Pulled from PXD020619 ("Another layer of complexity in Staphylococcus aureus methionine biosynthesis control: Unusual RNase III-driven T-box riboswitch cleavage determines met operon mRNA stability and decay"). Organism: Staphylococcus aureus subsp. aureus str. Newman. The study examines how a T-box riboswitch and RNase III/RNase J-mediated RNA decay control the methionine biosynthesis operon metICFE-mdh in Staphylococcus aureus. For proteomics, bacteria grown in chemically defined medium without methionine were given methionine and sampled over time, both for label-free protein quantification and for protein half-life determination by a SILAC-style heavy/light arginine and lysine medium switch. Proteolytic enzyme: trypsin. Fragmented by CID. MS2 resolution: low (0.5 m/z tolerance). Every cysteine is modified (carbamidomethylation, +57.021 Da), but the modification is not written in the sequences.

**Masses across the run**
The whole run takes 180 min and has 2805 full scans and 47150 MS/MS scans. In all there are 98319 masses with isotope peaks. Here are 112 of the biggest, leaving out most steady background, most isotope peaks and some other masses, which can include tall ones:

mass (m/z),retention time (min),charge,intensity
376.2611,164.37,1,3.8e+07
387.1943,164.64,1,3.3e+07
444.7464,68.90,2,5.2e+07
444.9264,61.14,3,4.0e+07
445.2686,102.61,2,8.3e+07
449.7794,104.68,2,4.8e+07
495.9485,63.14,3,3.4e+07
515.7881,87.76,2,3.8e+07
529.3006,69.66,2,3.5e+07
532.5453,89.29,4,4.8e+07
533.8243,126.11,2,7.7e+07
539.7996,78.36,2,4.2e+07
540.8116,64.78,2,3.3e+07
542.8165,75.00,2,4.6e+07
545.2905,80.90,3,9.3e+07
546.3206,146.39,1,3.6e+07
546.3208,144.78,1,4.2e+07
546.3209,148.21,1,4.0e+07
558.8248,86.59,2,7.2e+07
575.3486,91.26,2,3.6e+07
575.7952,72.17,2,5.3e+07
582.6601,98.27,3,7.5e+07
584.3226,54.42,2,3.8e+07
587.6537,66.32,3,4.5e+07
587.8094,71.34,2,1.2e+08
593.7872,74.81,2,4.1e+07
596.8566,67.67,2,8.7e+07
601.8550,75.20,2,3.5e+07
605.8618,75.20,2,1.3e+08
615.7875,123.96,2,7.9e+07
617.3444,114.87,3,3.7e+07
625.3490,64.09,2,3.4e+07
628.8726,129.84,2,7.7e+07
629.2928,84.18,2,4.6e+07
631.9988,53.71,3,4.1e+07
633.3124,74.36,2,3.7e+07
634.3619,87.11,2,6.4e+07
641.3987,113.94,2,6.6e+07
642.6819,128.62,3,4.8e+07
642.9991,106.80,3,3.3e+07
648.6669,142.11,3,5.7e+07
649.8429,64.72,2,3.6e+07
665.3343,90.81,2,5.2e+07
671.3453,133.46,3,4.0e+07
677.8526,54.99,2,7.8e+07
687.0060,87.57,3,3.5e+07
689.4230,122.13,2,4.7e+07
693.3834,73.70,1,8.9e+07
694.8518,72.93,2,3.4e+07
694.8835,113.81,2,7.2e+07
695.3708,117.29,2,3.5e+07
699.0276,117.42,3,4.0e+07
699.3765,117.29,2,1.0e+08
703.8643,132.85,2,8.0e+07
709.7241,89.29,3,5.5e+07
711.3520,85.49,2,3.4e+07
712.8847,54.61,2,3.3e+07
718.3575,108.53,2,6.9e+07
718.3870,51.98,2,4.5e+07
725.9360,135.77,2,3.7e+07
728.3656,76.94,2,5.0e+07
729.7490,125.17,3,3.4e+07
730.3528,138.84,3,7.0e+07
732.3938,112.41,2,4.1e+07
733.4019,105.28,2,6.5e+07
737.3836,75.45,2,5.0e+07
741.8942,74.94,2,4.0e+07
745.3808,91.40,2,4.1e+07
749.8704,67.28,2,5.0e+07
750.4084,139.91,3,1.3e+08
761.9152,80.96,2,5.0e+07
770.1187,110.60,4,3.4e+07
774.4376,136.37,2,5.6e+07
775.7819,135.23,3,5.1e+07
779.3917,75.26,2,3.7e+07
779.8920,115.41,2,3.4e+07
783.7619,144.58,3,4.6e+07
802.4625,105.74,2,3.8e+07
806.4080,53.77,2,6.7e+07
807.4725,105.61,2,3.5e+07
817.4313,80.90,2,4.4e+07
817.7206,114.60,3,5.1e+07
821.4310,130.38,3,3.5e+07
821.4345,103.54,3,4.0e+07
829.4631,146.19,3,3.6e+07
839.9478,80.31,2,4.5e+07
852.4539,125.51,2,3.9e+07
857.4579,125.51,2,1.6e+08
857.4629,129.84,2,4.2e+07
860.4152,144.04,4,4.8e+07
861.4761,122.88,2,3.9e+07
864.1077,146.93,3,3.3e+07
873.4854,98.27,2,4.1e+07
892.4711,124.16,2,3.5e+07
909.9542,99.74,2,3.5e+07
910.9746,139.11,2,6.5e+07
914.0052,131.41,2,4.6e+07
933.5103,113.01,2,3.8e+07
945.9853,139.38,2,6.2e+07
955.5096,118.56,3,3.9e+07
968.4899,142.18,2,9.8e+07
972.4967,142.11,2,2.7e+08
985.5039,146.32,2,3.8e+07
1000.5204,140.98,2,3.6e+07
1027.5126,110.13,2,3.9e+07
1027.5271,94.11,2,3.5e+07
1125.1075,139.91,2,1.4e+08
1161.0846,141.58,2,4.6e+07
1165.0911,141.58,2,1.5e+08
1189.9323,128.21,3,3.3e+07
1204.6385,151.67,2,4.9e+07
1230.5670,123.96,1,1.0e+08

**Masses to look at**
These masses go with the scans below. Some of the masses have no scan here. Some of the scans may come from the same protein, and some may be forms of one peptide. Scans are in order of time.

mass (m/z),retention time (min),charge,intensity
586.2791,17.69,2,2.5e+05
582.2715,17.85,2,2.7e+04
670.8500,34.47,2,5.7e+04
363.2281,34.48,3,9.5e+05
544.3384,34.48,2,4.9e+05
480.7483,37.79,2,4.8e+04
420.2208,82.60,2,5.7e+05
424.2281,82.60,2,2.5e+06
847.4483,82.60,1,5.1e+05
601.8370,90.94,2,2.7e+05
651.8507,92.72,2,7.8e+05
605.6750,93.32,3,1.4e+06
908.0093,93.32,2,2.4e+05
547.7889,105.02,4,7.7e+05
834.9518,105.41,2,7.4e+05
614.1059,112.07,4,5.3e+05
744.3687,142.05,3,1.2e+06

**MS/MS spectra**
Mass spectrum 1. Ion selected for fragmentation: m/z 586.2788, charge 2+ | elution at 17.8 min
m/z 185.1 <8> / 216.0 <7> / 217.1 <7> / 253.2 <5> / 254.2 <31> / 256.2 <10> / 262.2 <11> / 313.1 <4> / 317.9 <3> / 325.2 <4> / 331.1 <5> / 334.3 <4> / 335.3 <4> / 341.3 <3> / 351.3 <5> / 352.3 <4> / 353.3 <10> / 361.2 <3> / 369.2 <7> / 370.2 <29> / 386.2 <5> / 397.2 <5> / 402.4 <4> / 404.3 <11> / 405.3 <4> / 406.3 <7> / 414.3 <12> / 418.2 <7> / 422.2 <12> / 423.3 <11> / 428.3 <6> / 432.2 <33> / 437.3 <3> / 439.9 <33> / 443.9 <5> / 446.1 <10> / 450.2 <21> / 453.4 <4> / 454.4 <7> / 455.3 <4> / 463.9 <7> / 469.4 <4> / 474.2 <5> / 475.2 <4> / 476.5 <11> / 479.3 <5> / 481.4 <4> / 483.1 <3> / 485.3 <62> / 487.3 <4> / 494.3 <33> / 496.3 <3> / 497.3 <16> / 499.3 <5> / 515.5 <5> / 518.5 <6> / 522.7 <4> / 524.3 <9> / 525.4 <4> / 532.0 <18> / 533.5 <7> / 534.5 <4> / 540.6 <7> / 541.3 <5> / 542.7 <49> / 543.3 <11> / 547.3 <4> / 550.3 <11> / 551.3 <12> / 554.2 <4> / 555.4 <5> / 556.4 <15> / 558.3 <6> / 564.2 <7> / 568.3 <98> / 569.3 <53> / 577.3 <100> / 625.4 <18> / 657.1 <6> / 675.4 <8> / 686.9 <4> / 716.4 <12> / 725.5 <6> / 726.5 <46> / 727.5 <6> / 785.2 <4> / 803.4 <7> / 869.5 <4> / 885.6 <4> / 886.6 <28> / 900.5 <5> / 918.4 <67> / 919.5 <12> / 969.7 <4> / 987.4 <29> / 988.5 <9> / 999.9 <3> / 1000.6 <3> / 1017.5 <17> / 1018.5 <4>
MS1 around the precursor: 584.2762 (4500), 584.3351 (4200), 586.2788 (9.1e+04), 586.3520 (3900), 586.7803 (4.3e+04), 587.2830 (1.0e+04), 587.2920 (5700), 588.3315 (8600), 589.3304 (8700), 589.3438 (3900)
Candidate: SPTCTQQDVK[+8.0142] - secure, 99%
Source protein: Probable manganese-dependent inorganic pyrophosphatase (ppaC, P65752)
Fragment annotation: b2 at 185.1 | y2 at 254.2 | y3-H2O at 351.3 | y3 at 369.2 | a4 at 418.2 | b4-H2O at 428.3 | b4 at 446.1 | y4-H2O at 479.3 | y8(2+) at 494.3 | y4 at 497.3 | y9(2+) at 542.7 | b5 at 547.3 | parent-H2O(2+) at 577.3 | y5 at 625.4 | b6 at 675.4 | y6 at 726.5 | y6 isotope at 727.5 | b7 at 803.4 | y7-NH3 at 869.5 | y7 at 886.6 | b8-H2O at 900.5 | b8 at 918.4 | b8 isotope at 919.5 | y8 at 987.4 | y8 isotope at 988.5 | b9 at 1017.5 | b9 isotope at 1018.5

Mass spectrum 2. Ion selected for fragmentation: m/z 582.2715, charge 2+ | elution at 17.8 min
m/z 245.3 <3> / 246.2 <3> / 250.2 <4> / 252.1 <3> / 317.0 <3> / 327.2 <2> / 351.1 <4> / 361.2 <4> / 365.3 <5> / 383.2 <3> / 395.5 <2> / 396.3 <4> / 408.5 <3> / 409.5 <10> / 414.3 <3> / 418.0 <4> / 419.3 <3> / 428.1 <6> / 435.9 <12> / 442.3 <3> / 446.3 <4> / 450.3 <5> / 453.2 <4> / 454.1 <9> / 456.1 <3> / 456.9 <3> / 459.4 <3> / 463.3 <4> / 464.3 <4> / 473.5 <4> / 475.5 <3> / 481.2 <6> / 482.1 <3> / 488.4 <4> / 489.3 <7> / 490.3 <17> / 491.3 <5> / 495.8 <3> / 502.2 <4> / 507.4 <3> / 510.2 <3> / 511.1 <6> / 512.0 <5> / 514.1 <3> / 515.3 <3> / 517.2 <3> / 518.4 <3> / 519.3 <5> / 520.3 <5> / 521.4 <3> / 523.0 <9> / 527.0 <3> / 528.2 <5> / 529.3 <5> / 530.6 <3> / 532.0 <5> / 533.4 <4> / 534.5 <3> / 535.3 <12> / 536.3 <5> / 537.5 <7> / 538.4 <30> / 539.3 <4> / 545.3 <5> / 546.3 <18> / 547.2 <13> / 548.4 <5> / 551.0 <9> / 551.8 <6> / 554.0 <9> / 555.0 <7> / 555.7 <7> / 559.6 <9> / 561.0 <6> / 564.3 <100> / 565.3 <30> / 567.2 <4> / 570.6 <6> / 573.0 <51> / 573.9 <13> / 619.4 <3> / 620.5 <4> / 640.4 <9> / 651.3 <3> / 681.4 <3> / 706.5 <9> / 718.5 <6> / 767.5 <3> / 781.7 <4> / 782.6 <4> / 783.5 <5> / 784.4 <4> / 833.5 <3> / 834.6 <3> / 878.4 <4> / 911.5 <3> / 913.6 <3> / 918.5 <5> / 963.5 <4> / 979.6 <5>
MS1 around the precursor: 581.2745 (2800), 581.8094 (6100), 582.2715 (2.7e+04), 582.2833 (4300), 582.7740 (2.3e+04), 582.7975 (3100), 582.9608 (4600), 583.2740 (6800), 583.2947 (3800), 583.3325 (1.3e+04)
Relative to scan 1, this peptide measures about 8.01 Da lighter. Moved by the same mass: scan 1's y2 to 246.2, y3 to 361.2, y4 to 489.3, y6 to 718.5, y7 to 878.4.
Candidate: SPTCTQQDVK - secure, 99%
Source protein: Probable manganese-dependent inorganic pyrophosphatase (ppaC, P65752)
Fragment annotation: y2 at 246.2 | y3 at 361.2 | b4-H2O at 428.1 | y4 at 489.3 | y8(2+) at 490.3 | parent-H2O(2+) at 573.0 | y6 at 718.5 | y7 at 878.4

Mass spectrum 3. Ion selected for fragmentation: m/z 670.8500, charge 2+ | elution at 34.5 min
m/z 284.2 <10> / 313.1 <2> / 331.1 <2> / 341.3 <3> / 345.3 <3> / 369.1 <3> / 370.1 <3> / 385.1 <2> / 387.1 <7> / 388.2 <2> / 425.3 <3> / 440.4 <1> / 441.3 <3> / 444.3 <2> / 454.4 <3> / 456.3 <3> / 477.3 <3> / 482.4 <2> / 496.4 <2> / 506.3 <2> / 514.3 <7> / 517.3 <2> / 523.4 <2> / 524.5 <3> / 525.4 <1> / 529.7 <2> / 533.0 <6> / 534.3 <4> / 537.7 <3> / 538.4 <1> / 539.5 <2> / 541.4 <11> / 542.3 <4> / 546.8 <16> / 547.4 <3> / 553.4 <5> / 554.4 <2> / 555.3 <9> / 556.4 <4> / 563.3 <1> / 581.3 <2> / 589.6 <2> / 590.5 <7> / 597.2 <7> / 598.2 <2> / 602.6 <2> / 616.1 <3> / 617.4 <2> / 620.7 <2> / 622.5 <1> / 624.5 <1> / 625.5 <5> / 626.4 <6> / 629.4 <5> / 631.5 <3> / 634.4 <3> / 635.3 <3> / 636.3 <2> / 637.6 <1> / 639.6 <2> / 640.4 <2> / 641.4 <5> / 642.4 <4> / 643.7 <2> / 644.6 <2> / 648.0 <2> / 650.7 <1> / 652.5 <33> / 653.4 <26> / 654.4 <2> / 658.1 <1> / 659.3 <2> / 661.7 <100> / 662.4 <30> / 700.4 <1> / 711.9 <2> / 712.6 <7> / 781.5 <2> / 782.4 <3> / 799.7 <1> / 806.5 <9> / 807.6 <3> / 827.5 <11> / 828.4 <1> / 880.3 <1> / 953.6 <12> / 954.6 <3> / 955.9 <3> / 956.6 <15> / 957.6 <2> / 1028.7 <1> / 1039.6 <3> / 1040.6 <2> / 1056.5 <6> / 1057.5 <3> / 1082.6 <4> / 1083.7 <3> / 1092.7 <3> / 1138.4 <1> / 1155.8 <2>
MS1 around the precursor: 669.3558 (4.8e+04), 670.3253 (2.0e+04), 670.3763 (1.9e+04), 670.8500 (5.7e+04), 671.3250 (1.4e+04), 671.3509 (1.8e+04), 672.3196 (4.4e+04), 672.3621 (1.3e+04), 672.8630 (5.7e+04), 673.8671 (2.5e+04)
Candidate: FTK[+8.0142]EDASIQGAR[+10.0083] - secure, 99%
Source protein: Glutamate synthase, small subunit (gltD, A0A0H3K6D0)
Fragment annotation: y4 at 441.3 | b4 at 514.3 | y10(2+) at 546.8 | b5 at 629.4 | y6 at 641.4 | parent-H2O(2+) at 661.7 | y8 at 827.5 | y8 isotope at 828.4 | y9 at 956.6 | y9 isotope at 957.6

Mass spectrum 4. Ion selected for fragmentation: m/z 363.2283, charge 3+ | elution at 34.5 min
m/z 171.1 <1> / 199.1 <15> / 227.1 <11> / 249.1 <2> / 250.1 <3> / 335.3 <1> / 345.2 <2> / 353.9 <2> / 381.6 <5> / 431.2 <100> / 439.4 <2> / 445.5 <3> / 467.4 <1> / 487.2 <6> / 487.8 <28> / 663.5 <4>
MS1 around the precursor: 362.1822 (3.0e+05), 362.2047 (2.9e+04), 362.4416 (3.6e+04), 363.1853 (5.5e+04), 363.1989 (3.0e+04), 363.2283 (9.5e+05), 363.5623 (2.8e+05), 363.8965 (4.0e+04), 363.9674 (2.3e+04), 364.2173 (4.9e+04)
Candidate: ILVVGAEK[+8.0142]DK[+8.0142] - secure, 99%
Source protein: Probable manganese-dependent inorganic pyrophosphatase (ppaC, P65752)
Fragment annotation: a2 at 199.1 | b2 at 227.1 | y7(2+) at 381.6 | y8(2+) at 431.2 | y9(2+) at 487.8 | y6 at 663.5

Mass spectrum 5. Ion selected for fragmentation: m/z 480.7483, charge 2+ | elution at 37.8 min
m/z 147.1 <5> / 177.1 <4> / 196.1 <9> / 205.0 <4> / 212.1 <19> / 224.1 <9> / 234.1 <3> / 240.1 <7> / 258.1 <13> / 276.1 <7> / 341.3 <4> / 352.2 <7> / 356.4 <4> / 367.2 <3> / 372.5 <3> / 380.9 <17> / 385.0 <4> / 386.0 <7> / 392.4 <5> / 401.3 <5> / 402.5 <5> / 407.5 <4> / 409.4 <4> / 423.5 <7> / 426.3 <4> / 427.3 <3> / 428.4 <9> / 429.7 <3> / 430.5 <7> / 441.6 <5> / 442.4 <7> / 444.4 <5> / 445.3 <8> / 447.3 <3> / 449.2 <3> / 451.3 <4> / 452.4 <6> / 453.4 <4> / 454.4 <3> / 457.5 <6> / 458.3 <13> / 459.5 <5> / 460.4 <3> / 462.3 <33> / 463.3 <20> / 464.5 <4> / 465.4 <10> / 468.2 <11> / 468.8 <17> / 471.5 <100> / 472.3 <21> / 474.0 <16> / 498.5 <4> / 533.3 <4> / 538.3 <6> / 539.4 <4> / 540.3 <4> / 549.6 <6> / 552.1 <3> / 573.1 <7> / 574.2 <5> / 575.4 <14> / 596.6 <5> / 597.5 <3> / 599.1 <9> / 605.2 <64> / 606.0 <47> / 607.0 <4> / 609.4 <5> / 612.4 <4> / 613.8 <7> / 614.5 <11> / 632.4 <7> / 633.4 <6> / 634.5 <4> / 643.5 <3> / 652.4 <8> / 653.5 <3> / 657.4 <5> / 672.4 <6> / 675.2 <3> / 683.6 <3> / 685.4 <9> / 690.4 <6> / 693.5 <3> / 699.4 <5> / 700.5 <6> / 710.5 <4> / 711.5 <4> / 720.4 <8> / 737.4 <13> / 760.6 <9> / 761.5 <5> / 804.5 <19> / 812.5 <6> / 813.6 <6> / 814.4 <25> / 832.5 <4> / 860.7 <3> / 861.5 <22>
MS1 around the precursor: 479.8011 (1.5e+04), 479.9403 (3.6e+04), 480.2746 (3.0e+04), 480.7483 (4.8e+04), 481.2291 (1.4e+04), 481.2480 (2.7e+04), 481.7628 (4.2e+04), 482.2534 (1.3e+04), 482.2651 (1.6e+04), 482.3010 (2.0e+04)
Candidate: VGNDFSSVK[+8.0142] - favoured, 75%
Source protein: Uncharacterized protein (NWMN_1865, A0A0H3KHL8), if the peptide is right
Fragment annotation: y3 at 341.3 | y4 at 428.4 | parent-H2O(2+) at 471.5 | b5 at 533.3 | y5 at 575.4 | y7 at 804.5 | y8 at 861.5

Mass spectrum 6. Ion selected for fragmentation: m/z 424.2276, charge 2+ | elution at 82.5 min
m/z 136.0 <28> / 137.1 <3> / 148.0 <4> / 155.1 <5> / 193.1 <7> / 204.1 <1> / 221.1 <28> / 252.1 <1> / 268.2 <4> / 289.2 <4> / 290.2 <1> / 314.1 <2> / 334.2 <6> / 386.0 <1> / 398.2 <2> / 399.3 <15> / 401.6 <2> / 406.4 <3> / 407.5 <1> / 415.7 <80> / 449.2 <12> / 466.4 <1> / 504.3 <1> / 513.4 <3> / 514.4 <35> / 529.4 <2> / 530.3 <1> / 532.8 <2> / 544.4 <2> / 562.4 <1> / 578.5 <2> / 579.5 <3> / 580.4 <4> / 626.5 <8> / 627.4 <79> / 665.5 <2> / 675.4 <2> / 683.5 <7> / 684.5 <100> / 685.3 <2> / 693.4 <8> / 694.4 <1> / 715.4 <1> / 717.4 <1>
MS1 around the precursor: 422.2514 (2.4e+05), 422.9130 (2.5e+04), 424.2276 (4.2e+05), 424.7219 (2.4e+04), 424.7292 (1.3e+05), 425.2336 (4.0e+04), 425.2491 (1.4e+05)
Candidate: YGLDMLK[+8.0142] - secure, 99%
Source protein: Probable manganese-dependent inorganic pyrophosphatase (ppaC, P65752)
Fragment annotation: y1 at 155.1 | a2 at 193.1 | b2 at 221.1 | y2 at 268.2 | b3 at 334.2 | y3 at 399.3 | parent-H2O(2+) at 415.7 | b4 at 449.2 | y4 at 514.4 | b5 at 580.4 | y5 at 627.4 | y6 at 684.5 | y6 isotope at 685.3 | b6 at 693.4 | b6 isotope at 694.4

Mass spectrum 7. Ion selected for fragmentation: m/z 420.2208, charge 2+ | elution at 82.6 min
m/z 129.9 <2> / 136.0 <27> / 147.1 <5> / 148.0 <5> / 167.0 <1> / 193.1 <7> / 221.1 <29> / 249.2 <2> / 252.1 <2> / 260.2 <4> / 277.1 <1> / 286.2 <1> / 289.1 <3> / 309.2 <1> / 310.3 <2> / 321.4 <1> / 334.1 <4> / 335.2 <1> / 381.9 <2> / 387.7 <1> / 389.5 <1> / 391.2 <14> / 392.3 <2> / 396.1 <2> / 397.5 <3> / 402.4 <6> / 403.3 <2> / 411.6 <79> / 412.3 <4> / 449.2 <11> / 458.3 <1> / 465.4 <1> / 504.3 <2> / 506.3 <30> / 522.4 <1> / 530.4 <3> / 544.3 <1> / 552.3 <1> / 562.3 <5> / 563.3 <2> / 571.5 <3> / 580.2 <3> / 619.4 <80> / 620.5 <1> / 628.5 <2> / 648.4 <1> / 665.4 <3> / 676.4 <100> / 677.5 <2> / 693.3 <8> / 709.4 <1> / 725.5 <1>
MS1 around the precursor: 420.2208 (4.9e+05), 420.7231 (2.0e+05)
Relative to scan 6, the neutral mass is about 8.01 Da lighter. Shared peaks include that scan's b2, b3, b4, b5 and b6. Moved by the same mass: that scan's y1 to 147.1, y2 to 260.2, y3 to 391.2, y4 to 506.3, y5 to 619.4.
Candidate: YGLDMLK - secure, 99%
Source protein: Probable manganese-dependent inorganic pyrophosphatase (ppaC, P65752)
Fragment annotation: y1 at 147.1 | a2 at 193.1 | b2 at 221.1 | y2 at 260.2 | y5(2+) at 310.3 | b3 at 334.1 | y3 at 391.2 | y3 isotope at 392.3 | parent-H2O(2+) at 411.6 | b4 at 449.2 | y4 at 506.3 | b5-H2O at 562.3 | b5-H2O isotope at 563.3 | b5 at 580.2 | y5 at 619.4 | y5 isotope at 620.5 | a6 at 665.4 | y6 at 676.4 | y6 isotope at 677.5 | b6 at 693.3

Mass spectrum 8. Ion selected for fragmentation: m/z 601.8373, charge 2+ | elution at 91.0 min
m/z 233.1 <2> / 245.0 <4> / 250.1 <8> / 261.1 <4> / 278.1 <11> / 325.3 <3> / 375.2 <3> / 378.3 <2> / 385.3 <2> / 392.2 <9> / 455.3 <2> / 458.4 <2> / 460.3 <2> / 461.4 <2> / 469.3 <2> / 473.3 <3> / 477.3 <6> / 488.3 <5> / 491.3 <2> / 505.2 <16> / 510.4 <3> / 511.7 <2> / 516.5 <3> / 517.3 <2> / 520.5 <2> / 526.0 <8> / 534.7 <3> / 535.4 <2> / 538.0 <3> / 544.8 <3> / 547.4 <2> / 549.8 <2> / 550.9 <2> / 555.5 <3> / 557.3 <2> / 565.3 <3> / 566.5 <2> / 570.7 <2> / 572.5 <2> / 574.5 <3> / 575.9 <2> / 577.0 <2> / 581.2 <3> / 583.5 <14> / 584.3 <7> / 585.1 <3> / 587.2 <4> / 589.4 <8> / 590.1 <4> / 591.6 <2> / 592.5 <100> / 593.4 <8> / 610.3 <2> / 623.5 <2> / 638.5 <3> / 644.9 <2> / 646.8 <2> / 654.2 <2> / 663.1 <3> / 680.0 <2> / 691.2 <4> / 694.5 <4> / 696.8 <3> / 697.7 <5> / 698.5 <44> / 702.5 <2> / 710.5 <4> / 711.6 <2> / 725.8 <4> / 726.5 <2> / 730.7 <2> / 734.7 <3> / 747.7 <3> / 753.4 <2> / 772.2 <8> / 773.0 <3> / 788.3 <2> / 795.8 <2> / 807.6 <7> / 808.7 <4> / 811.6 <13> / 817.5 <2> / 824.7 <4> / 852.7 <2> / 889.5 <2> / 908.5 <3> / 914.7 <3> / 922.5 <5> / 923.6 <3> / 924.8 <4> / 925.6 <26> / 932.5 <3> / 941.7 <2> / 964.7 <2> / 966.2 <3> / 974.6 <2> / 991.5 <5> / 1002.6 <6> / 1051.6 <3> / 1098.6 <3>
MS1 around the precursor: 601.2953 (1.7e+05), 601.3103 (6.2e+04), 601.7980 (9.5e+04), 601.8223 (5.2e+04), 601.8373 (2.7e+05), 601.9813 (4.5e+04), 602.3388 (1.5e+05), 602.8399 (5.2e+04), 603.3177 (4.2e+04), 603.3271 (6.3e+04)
Candidate: NYNIPLYLGK[+8.0142] - secure, 99%
Source protein: Aspartokinase (lysC, A0A0H3K8H6)
Fragment annotation: a2 at 250.1 | b2-NH3 at 261.1 | b2 at 278.1 | y3 at 325.3 | b3-NH3 at 375.2 | b3 at 392.2 | a4 at 477.3 | b4 at 505.2 | y5-H2O at 583.5 | parent-H2O(2+) at 592.5 | y6 at 698.5 | y7 at 811.6 | y8-NH3 at 908.5 | y8 at 925.6 | b8-NH3 at 974.6 | b8 at 991.5

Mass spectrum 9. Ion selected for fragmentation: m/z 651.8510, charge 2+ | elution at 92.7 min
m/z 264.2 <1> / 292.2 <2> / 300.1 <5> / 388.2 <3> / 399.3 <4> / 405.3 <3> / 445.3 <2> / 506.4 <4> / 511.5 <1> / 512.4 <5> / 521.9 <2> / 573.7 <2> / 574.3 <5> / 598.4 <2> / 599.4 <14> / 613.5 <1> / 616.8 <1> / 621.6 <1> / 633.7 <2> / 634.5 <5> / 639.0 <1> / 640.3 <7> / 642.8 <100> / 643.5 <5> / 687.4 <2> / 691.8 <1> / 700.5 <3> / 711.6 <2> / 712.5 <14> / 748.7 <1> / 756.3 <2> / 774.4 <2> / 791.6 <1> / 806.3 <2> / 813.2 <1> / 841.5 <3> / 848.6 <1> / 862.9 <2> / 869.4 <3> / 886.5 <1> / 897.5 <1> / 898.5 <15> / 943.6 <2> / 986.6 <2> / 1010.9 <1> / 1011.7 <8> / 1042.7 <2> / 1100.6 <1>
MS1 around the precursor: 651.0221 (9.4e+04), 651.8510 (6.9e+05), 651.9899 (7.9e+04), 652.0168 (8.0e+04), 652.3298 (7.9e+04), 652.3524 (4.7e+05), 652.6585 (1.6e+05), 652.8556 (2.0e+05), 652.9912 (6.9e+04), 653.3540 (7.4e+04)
Candidate: QYLGELSLVDR[+10.0083] - secure, 99%
Source protein: Glutamate synthase, small subunit (gltD, A0A0H3K6D0)
Fragment annotation: b2 at 292.2 | y2 at 300.1 | b3-NH3 at 388.2 | y3 at 399.3 | b3 at 405.3 | b4-NH3 at 445.3 | y9(2+) at 506.4 | y4 at 512.4 | b5-NH3 at 574.3 | y5 at 599.4 | parent-H2O(2+) at 642.8 | b6-NH3 at 687.4 | y6 at 712.5 | b7-NH3 at 774.4 | y7 at 841.5 | y8 at 898.5 | y9 at 1011.7

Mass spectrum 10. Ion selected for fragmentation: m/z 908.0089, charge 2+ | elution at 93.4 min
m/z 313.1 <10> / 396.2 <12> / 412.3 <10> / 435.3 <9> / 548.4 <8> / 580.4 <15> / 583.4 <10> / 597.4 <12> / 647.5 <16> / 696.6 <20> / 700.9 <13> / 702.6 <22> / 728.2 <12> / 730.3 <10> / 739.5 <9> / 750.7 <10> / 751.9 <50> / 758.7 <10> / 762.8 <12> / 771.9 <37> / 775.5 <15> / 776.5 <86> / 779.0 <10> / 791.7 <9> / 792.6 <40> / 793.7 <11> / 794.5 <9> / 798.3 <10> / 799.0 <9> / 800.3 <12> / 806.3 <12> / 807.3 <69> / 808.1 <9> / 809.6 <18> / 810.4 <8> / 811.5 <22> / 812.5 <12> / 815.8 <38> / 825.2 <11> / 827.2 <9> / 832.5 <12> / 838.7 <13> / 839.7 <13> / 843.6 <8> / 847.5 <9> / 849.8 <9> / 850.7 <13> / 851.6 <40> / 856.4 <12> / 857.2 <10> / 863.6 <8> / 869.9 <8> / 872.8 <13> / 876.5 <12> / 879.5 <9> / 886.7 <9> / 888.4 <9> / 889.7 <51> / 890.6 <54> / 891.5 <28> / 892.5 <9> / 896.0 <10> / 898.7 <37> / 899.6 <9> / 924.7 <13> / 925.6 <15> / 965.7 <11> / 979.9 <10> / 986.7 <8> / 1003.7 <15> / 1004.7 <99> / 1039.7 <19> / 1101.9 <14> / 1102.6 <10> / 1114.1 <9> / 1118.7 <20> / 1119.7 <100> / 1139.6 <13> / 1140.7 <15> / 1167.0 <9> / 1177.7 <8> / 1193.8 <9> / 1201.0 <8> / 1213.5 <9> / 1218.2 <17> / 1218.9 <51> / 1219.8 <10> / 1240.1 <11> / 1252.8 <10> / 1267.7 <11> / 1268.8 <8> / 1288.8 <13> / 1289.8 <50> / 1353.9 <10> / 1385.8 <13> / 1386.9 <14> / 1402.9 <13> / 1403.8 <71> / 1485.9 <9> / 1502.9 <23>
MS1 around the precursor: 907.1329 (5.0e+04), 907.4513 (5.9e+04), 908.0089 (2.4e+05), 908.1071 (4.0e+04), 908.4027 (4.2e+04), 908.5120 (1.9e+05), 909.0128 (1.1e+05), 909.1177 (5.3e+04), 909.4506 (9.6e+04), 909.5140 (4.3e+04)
Candidate: IAQVNAVDLDEVLNR[+10.0083]K[+8.0142] - secure, 99%
Source protein: Probable manganese-dependent inorganic pyrophosphatase (ppaC, P65752)
Fragment annotation: b4 at 412.3 | y3 at 435.3 | y4 at 548.4 | b6-NH3 at 580.4 | b6 at 597.4 | y5 at 647.5 | b7 at 696.6 | y12(2+) at 702.6 | y13(2+) at 751.9 | y6 at 776.5 | b8 at 811.5 | b8 isotope at 812.5 | y15(2+) at 851.6 | parent-H2O(2+) at 898.7 | y8 at 1004.7 | b10 at 1039.7 | y9 at 1119.7 | y10 at 1218.9 | y10 isotope at 1219.8 | b12 at 1267.7 | b12 isotope at 1268.8 | y11 at 1289.8 | y12-H2O at 1385.8 | y12-NH3 at 1386.9 | y12 at 1403.8 | y13-NH3 at 1485.9 | y13 at 1502.9

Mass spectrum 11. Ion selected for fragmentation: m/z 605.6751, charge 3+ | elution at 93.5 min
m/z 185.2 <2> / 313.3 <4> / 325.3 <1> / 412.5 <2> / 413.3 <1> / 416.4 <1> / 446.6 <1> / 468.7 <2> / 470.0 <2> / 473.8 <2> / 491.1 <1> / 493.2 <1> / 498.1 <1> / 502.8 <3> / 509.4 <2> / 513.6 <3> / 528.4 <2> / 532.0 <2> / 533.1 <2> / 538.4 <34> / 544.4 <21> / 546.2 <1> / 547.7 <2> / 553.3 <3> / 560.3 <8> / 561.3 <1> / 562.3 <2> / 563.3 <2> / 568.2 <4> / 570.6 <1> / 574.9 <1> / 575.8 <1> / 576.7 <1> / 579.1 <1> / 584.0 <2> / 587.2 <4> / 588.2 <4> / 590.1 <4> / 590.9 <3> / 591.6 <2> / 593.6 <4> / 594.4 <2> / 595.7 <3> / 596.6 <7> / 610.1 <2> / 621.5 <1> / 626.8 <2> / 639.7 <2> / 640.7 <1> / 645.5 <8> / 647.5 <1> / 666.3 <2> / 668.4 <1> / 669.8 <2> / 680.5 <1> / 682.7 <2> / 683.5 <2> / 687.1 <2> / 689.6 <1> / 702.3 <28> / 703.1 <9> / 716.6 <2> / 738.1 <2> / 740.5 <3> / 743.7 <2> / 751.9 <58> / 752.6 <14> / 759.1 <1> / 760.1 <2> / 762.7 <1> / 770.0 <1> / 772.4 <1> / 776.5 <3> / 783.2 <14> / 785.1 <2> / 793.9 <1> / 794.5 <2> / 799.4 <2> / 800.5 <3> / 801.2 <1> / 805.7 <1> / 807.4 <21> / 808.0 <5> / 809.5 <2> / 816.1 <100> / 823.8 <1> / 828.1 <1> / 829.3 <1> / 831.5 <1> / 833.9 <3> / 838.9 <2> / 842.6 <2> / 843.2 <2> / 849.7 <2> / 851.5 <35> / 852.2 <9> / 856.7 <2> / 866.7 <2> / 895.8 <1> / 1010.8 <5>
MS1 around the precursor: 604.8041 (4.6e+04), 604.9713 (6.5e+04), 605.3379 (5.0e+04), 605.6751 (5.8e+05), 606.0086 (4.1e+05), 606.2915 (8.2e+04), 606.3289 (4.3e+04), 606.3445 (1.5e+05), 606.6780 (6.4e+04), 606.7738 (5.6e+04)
Same neutral mass as scan 10, in a different charge state and at about the same time. The peaks in common include scan 10's y6, y12(2+), y13(2+) and y15(2+).
Candidate: IAQVNAVDLDEVLNR[+10.0083]K[+8.0142] - secure, 99%
Source protein: Probable manganese-dependent inorganic pyrophosphatase (ppaC, P65752)
Fragment annotation: b3 at 313.3 | y8(2+) at 502.8 | y14-H2O(3+) at 538.4 | y14(3+) at 544.4 | y9(2+) at 560.3 | y10(2+) at 610.1 | y11(2+) at 645.5 | y12(2+) at 702.3 | y13(2+) at 751.9 | y6 at 776.5 | y14-H2O(2+) or y14-NH3(2+) at 807.4 | y14(2+) at 816.1 | y15(2+) at 851.5

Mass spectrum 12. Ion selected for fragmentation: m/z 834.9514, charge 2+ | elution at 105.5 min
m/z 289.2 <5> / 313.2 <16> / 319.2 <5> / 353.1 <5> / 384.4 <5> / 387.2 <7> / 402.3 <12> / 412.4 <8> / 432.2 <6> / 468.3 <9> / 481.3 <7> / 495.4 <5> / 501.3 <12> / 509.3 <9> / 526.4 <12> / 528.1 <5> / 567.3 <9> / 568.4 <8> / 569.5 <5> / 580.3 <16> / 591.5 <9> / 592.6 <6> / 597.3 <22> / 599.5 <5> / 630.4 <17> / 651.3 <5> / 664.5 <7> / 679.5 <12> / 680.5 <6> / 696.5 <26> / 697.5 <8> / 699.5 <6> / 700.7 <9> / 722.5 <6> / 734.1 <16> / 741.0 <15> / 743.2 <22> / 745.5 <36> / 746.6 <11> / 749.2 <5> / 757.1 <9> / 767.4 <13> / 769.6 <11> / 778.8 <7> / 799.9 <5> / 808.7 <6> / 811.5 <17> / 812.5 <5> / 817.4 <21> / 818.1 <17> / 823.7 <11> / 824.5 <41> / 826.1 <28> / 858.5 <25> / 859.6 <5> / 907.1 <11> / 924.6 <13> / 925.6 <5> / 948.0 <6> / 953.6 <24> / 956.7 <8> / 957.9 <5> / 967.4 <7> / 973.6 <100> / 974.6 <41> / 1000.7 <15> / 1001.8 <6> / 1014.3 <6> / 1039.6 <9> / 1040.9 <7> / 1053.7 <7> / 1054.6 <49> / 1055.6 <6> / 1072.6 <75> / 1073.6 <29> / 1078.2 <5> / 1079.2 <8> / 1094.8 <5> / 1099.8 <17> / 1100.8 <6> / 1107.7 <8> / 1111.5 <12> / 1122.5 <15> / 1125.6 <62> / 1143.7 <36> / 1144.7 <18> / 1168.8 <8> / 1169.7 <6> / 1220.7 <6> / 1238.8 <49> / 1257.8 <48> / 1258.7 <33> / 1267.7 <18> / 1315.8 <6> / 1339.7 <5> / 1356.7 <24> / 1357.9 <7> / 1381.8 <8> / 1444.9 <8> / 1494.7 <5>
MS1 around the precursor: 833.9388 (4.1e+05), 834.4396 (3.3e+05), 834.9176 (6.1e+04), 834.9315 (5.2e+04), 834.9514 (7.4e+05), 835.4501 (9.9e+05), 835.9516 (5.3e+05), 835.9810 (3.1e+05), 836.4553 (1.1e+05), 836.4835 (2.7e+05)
Relative to scan 10, the neutral mass is about 146.12 Da lighter. The peaks in common include scan 10's b4, b6, b7, b8, b10 and b12. Shifted by that mass: that scan's y3 to 289.2 (y2 here), y4 to 402.3 (y3 here), y5 to 501.3 (y4 here), y6 to 630.4 (y5 here), y8 to 858.5 (y7 here).
Candidate: IAQVNAVDLDEVLNR - secure, 99%
Source protein: Probable manganese-dependent inorganic pyrophosphatase (ppaC, P65752)
Fragment annotation: y2 at 289.2 | b3 at 313.2 | y3 at 402.3 | b4 at 412.4 | y4 at 501.3 | b5-NH3 at 509.3 | b5 at 526.4 | b6-NH3 at 580.3 | b6 at 597.3 | y5 at 630.4 | b7-NH3 at 679.5 | b7-NH3 isotope at 680.5 | b7 at 696.5 | b7 isotope at 697.5 | y13-H2O(2+) at 734.1 | y13(2+) at 743.2 | y6 at 745.5 | y6 isotope at 746.6 | b8 at 811.5 | b8 isotope at 812.5 | parent-H2O(2+) at 826.1 | y7 at 858.5 | y7 isotope at 859.6 | b9 at 924.6 | b9 isotope at 925.6 | y8 at 973.6 | y8 isotope at 974.6 | b10 at 1039.6 | y9 at 1072.6 | y9 isotope at 1073.6 | y10 at 1143.7 | y10 isotope at 1144.7 | b11 at 1168.8 | b11 isotope at 1169.7 | y11 at 1257.8 | y11 isotope at 1258.7 | b12 at 1267.7 | y12 at 1356.7 | y12 isotope at 1357.9 | b14 at 1494.7

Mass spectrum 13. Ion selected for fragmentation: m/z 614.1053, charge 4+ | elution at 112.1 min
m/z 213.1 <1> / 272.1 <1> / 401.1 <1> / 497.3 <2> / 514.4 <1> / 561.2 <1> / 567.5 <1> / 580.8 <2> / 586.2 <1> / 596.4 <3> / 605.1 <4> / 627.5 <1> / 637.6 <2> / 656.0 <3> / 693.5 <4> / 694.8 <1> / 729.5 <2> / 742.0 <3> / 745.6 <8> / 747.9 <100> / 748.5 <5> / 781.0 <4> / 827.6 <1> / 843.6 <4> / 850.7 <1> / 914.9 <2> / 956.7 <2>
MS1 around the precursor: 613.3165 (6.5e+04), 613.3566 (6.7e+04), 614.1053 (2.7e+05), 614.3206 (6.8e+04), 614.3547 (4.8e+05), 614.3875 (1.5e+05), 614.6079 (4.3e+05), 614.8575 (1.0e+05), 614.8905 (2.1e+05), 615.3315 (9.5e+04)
Candidate: LVYIK[+8.0142]EPITDLSLENIQAHLK[+8.0142] - secure, 99%
Source protein: Uncharacterized protein (NWMN_0777, A0A0H3K6W8)
Fragment annotation: y17(3+) at 656.0 | y18(3+) at 693.5 | y13(2+) at 745.6 | b13(2+) or y19(3+) at 747.9 | y20(3+) at 781.0

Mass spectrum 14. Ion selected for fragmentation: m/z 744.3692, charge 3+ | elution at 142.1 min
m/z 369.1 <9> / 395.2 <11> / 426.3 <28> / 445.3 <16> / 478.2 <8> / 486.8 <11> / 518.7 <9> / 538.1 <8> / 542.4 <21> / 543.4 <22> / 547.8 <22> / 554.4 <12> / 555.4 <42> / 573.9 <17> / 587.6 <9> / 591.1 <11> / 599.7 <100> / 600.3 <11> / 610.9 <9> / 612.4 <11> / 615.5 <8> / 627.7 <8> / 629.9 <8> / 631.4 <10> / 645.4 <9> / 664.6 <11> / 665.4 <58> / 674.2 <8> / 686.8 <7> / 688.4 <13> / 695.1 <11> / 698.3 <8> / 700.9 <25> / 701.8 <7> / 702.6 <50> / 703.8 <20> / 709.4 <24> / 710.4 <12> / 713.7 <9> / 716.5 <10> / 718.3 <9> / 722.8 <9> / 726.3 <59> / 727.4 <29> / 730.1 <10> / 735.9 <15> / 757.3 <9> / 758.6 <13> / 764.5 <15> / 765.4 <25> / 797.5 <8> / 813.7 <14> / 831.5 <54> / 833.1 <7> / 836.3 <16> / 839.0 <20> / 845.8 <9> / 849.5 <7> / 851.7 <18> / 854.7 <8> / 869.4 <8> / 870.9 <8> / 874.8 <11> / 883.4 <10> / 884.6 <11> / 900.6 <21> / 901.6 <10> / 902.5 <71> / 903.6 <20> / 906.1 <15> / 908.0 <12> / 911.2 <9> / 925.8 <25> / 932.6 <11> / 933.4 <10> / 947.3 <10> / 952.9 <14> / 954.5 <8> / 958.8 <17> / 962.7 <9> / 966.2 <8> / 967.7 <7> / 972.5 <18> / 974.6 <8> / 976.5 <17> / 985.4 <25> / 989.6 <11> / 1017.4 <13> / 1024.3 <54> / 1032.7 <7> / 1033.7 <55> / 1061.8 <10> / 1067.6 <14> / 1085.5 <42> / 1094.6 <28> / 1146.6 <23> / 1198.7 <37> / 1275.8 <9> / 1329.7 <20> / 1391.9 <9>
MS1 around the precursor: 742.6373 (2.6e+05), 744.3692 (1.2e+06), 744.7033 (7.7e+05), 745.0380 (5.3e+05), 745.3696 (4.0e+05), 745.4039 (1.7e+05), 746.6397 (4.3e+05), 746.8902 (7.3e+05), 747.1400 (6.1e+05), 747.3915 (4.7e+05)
Candidate: NPDTDAISSAIIMAEFEQLR[+10.0083] - secure, 99%
Source protein: Probable manganese-dependent inorganic pyrophosphatase (ppaC, P65752)
Fragment annotation: y3 at 426.3 | b10(2+) at 486.8 | b5 or b11(2+) at 543.4 | y4 at 555.4 | b12(2+) at 599.7 | b13(2+) at 665.4 | y5 at 702.6 | b7-H2O or y12(2+) at 709.4 | b15(2+) at 765.4 | b8-NH3 at 797.5 | y6 at 831.5 | b16(2+) at 839.0 | y7 at 902.5 | b10-H2O at 954.5 | b18(2+) at 967.7 | b10 at 972.5 | b19(2+) at 1024.3 | y8 at 1033.7 | b11-H2O at 1067.6 | b11 at 1085.5 | y9 at 1146.6 | b12 at 1198.7 | b13 at 1329.7

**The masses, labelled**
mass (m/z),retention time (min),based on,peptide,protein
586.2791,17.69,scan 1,SPTCTQQDVK[+8.0142],ppaC
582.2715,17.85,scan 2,SPTCTQQDVK,ppaC
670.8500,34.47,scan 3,FTK[+8.0142]EDASIQGAR[+10.0083],gltD
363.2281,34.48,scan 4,ILVVGAEK[+8.0142]DK[+8.0142],ppaC
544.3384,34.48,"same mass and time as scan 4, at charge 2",ILVVGAEK[+8.0142]DK[+8.0142],ppaC
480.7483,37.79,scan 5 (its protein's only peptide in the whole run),VGNDFSSVK[+8.0142] (uncertain),"Uncharacterized protein (A0A0H3KHL8), if the peptide is right (rests on one peptide)"
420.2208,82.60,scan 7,YGLDMLK,ppaC
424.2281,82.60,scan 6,YGLDMLK[+8.0142],ppaC
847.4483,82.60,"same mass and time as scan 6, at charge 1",YGLDMLK[+8.0142],ppaC
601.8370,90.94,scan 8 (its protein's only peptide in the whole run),NYNIPLYLGK[+8.0142],lysC (rests on one peptide)
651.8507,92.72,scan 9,QYLGELSLVDR[+10.0083],gltD
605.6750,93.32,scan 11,IAQVNAVDLDEVLNR[+10.0083]K[+8.0142],ppaC
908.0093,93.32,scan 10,IAQVNAVDLDEVLNR[+10.0083]K[+8.0142],ppaC
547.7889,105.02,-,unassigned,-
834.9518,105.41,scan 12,IAQVNAVDLDEVLNR,ppaC
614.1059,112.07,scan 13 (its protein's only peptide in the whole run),LVYIK[+8.0142]EPITDLSLENIQAHLK[+8.0142],Uncharacterized protein (A0A0H3K6W8) (rests on one peptide)
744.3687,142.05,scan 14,NPDTDAISSAIIMAEFEQLR[+10.0083],ppaC

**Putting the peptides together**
- Scans 1, 2, 4, 6, 7, 10, 11, 12 and 14: 6 peptides of Probable manganese-dependent inorganic pyrophosphatase (ppaC, P65752). These scans cover residues 11-30, 155-164, 180-186, 216-231 and 264-273 of its 309 residues.
- Scans 3 and 9: 2 peptides of Glutamate synthase, small subunit (gltD, A0A0H3K6D0). These scans cover residues 13-23 and 34-45 of its 487 residues.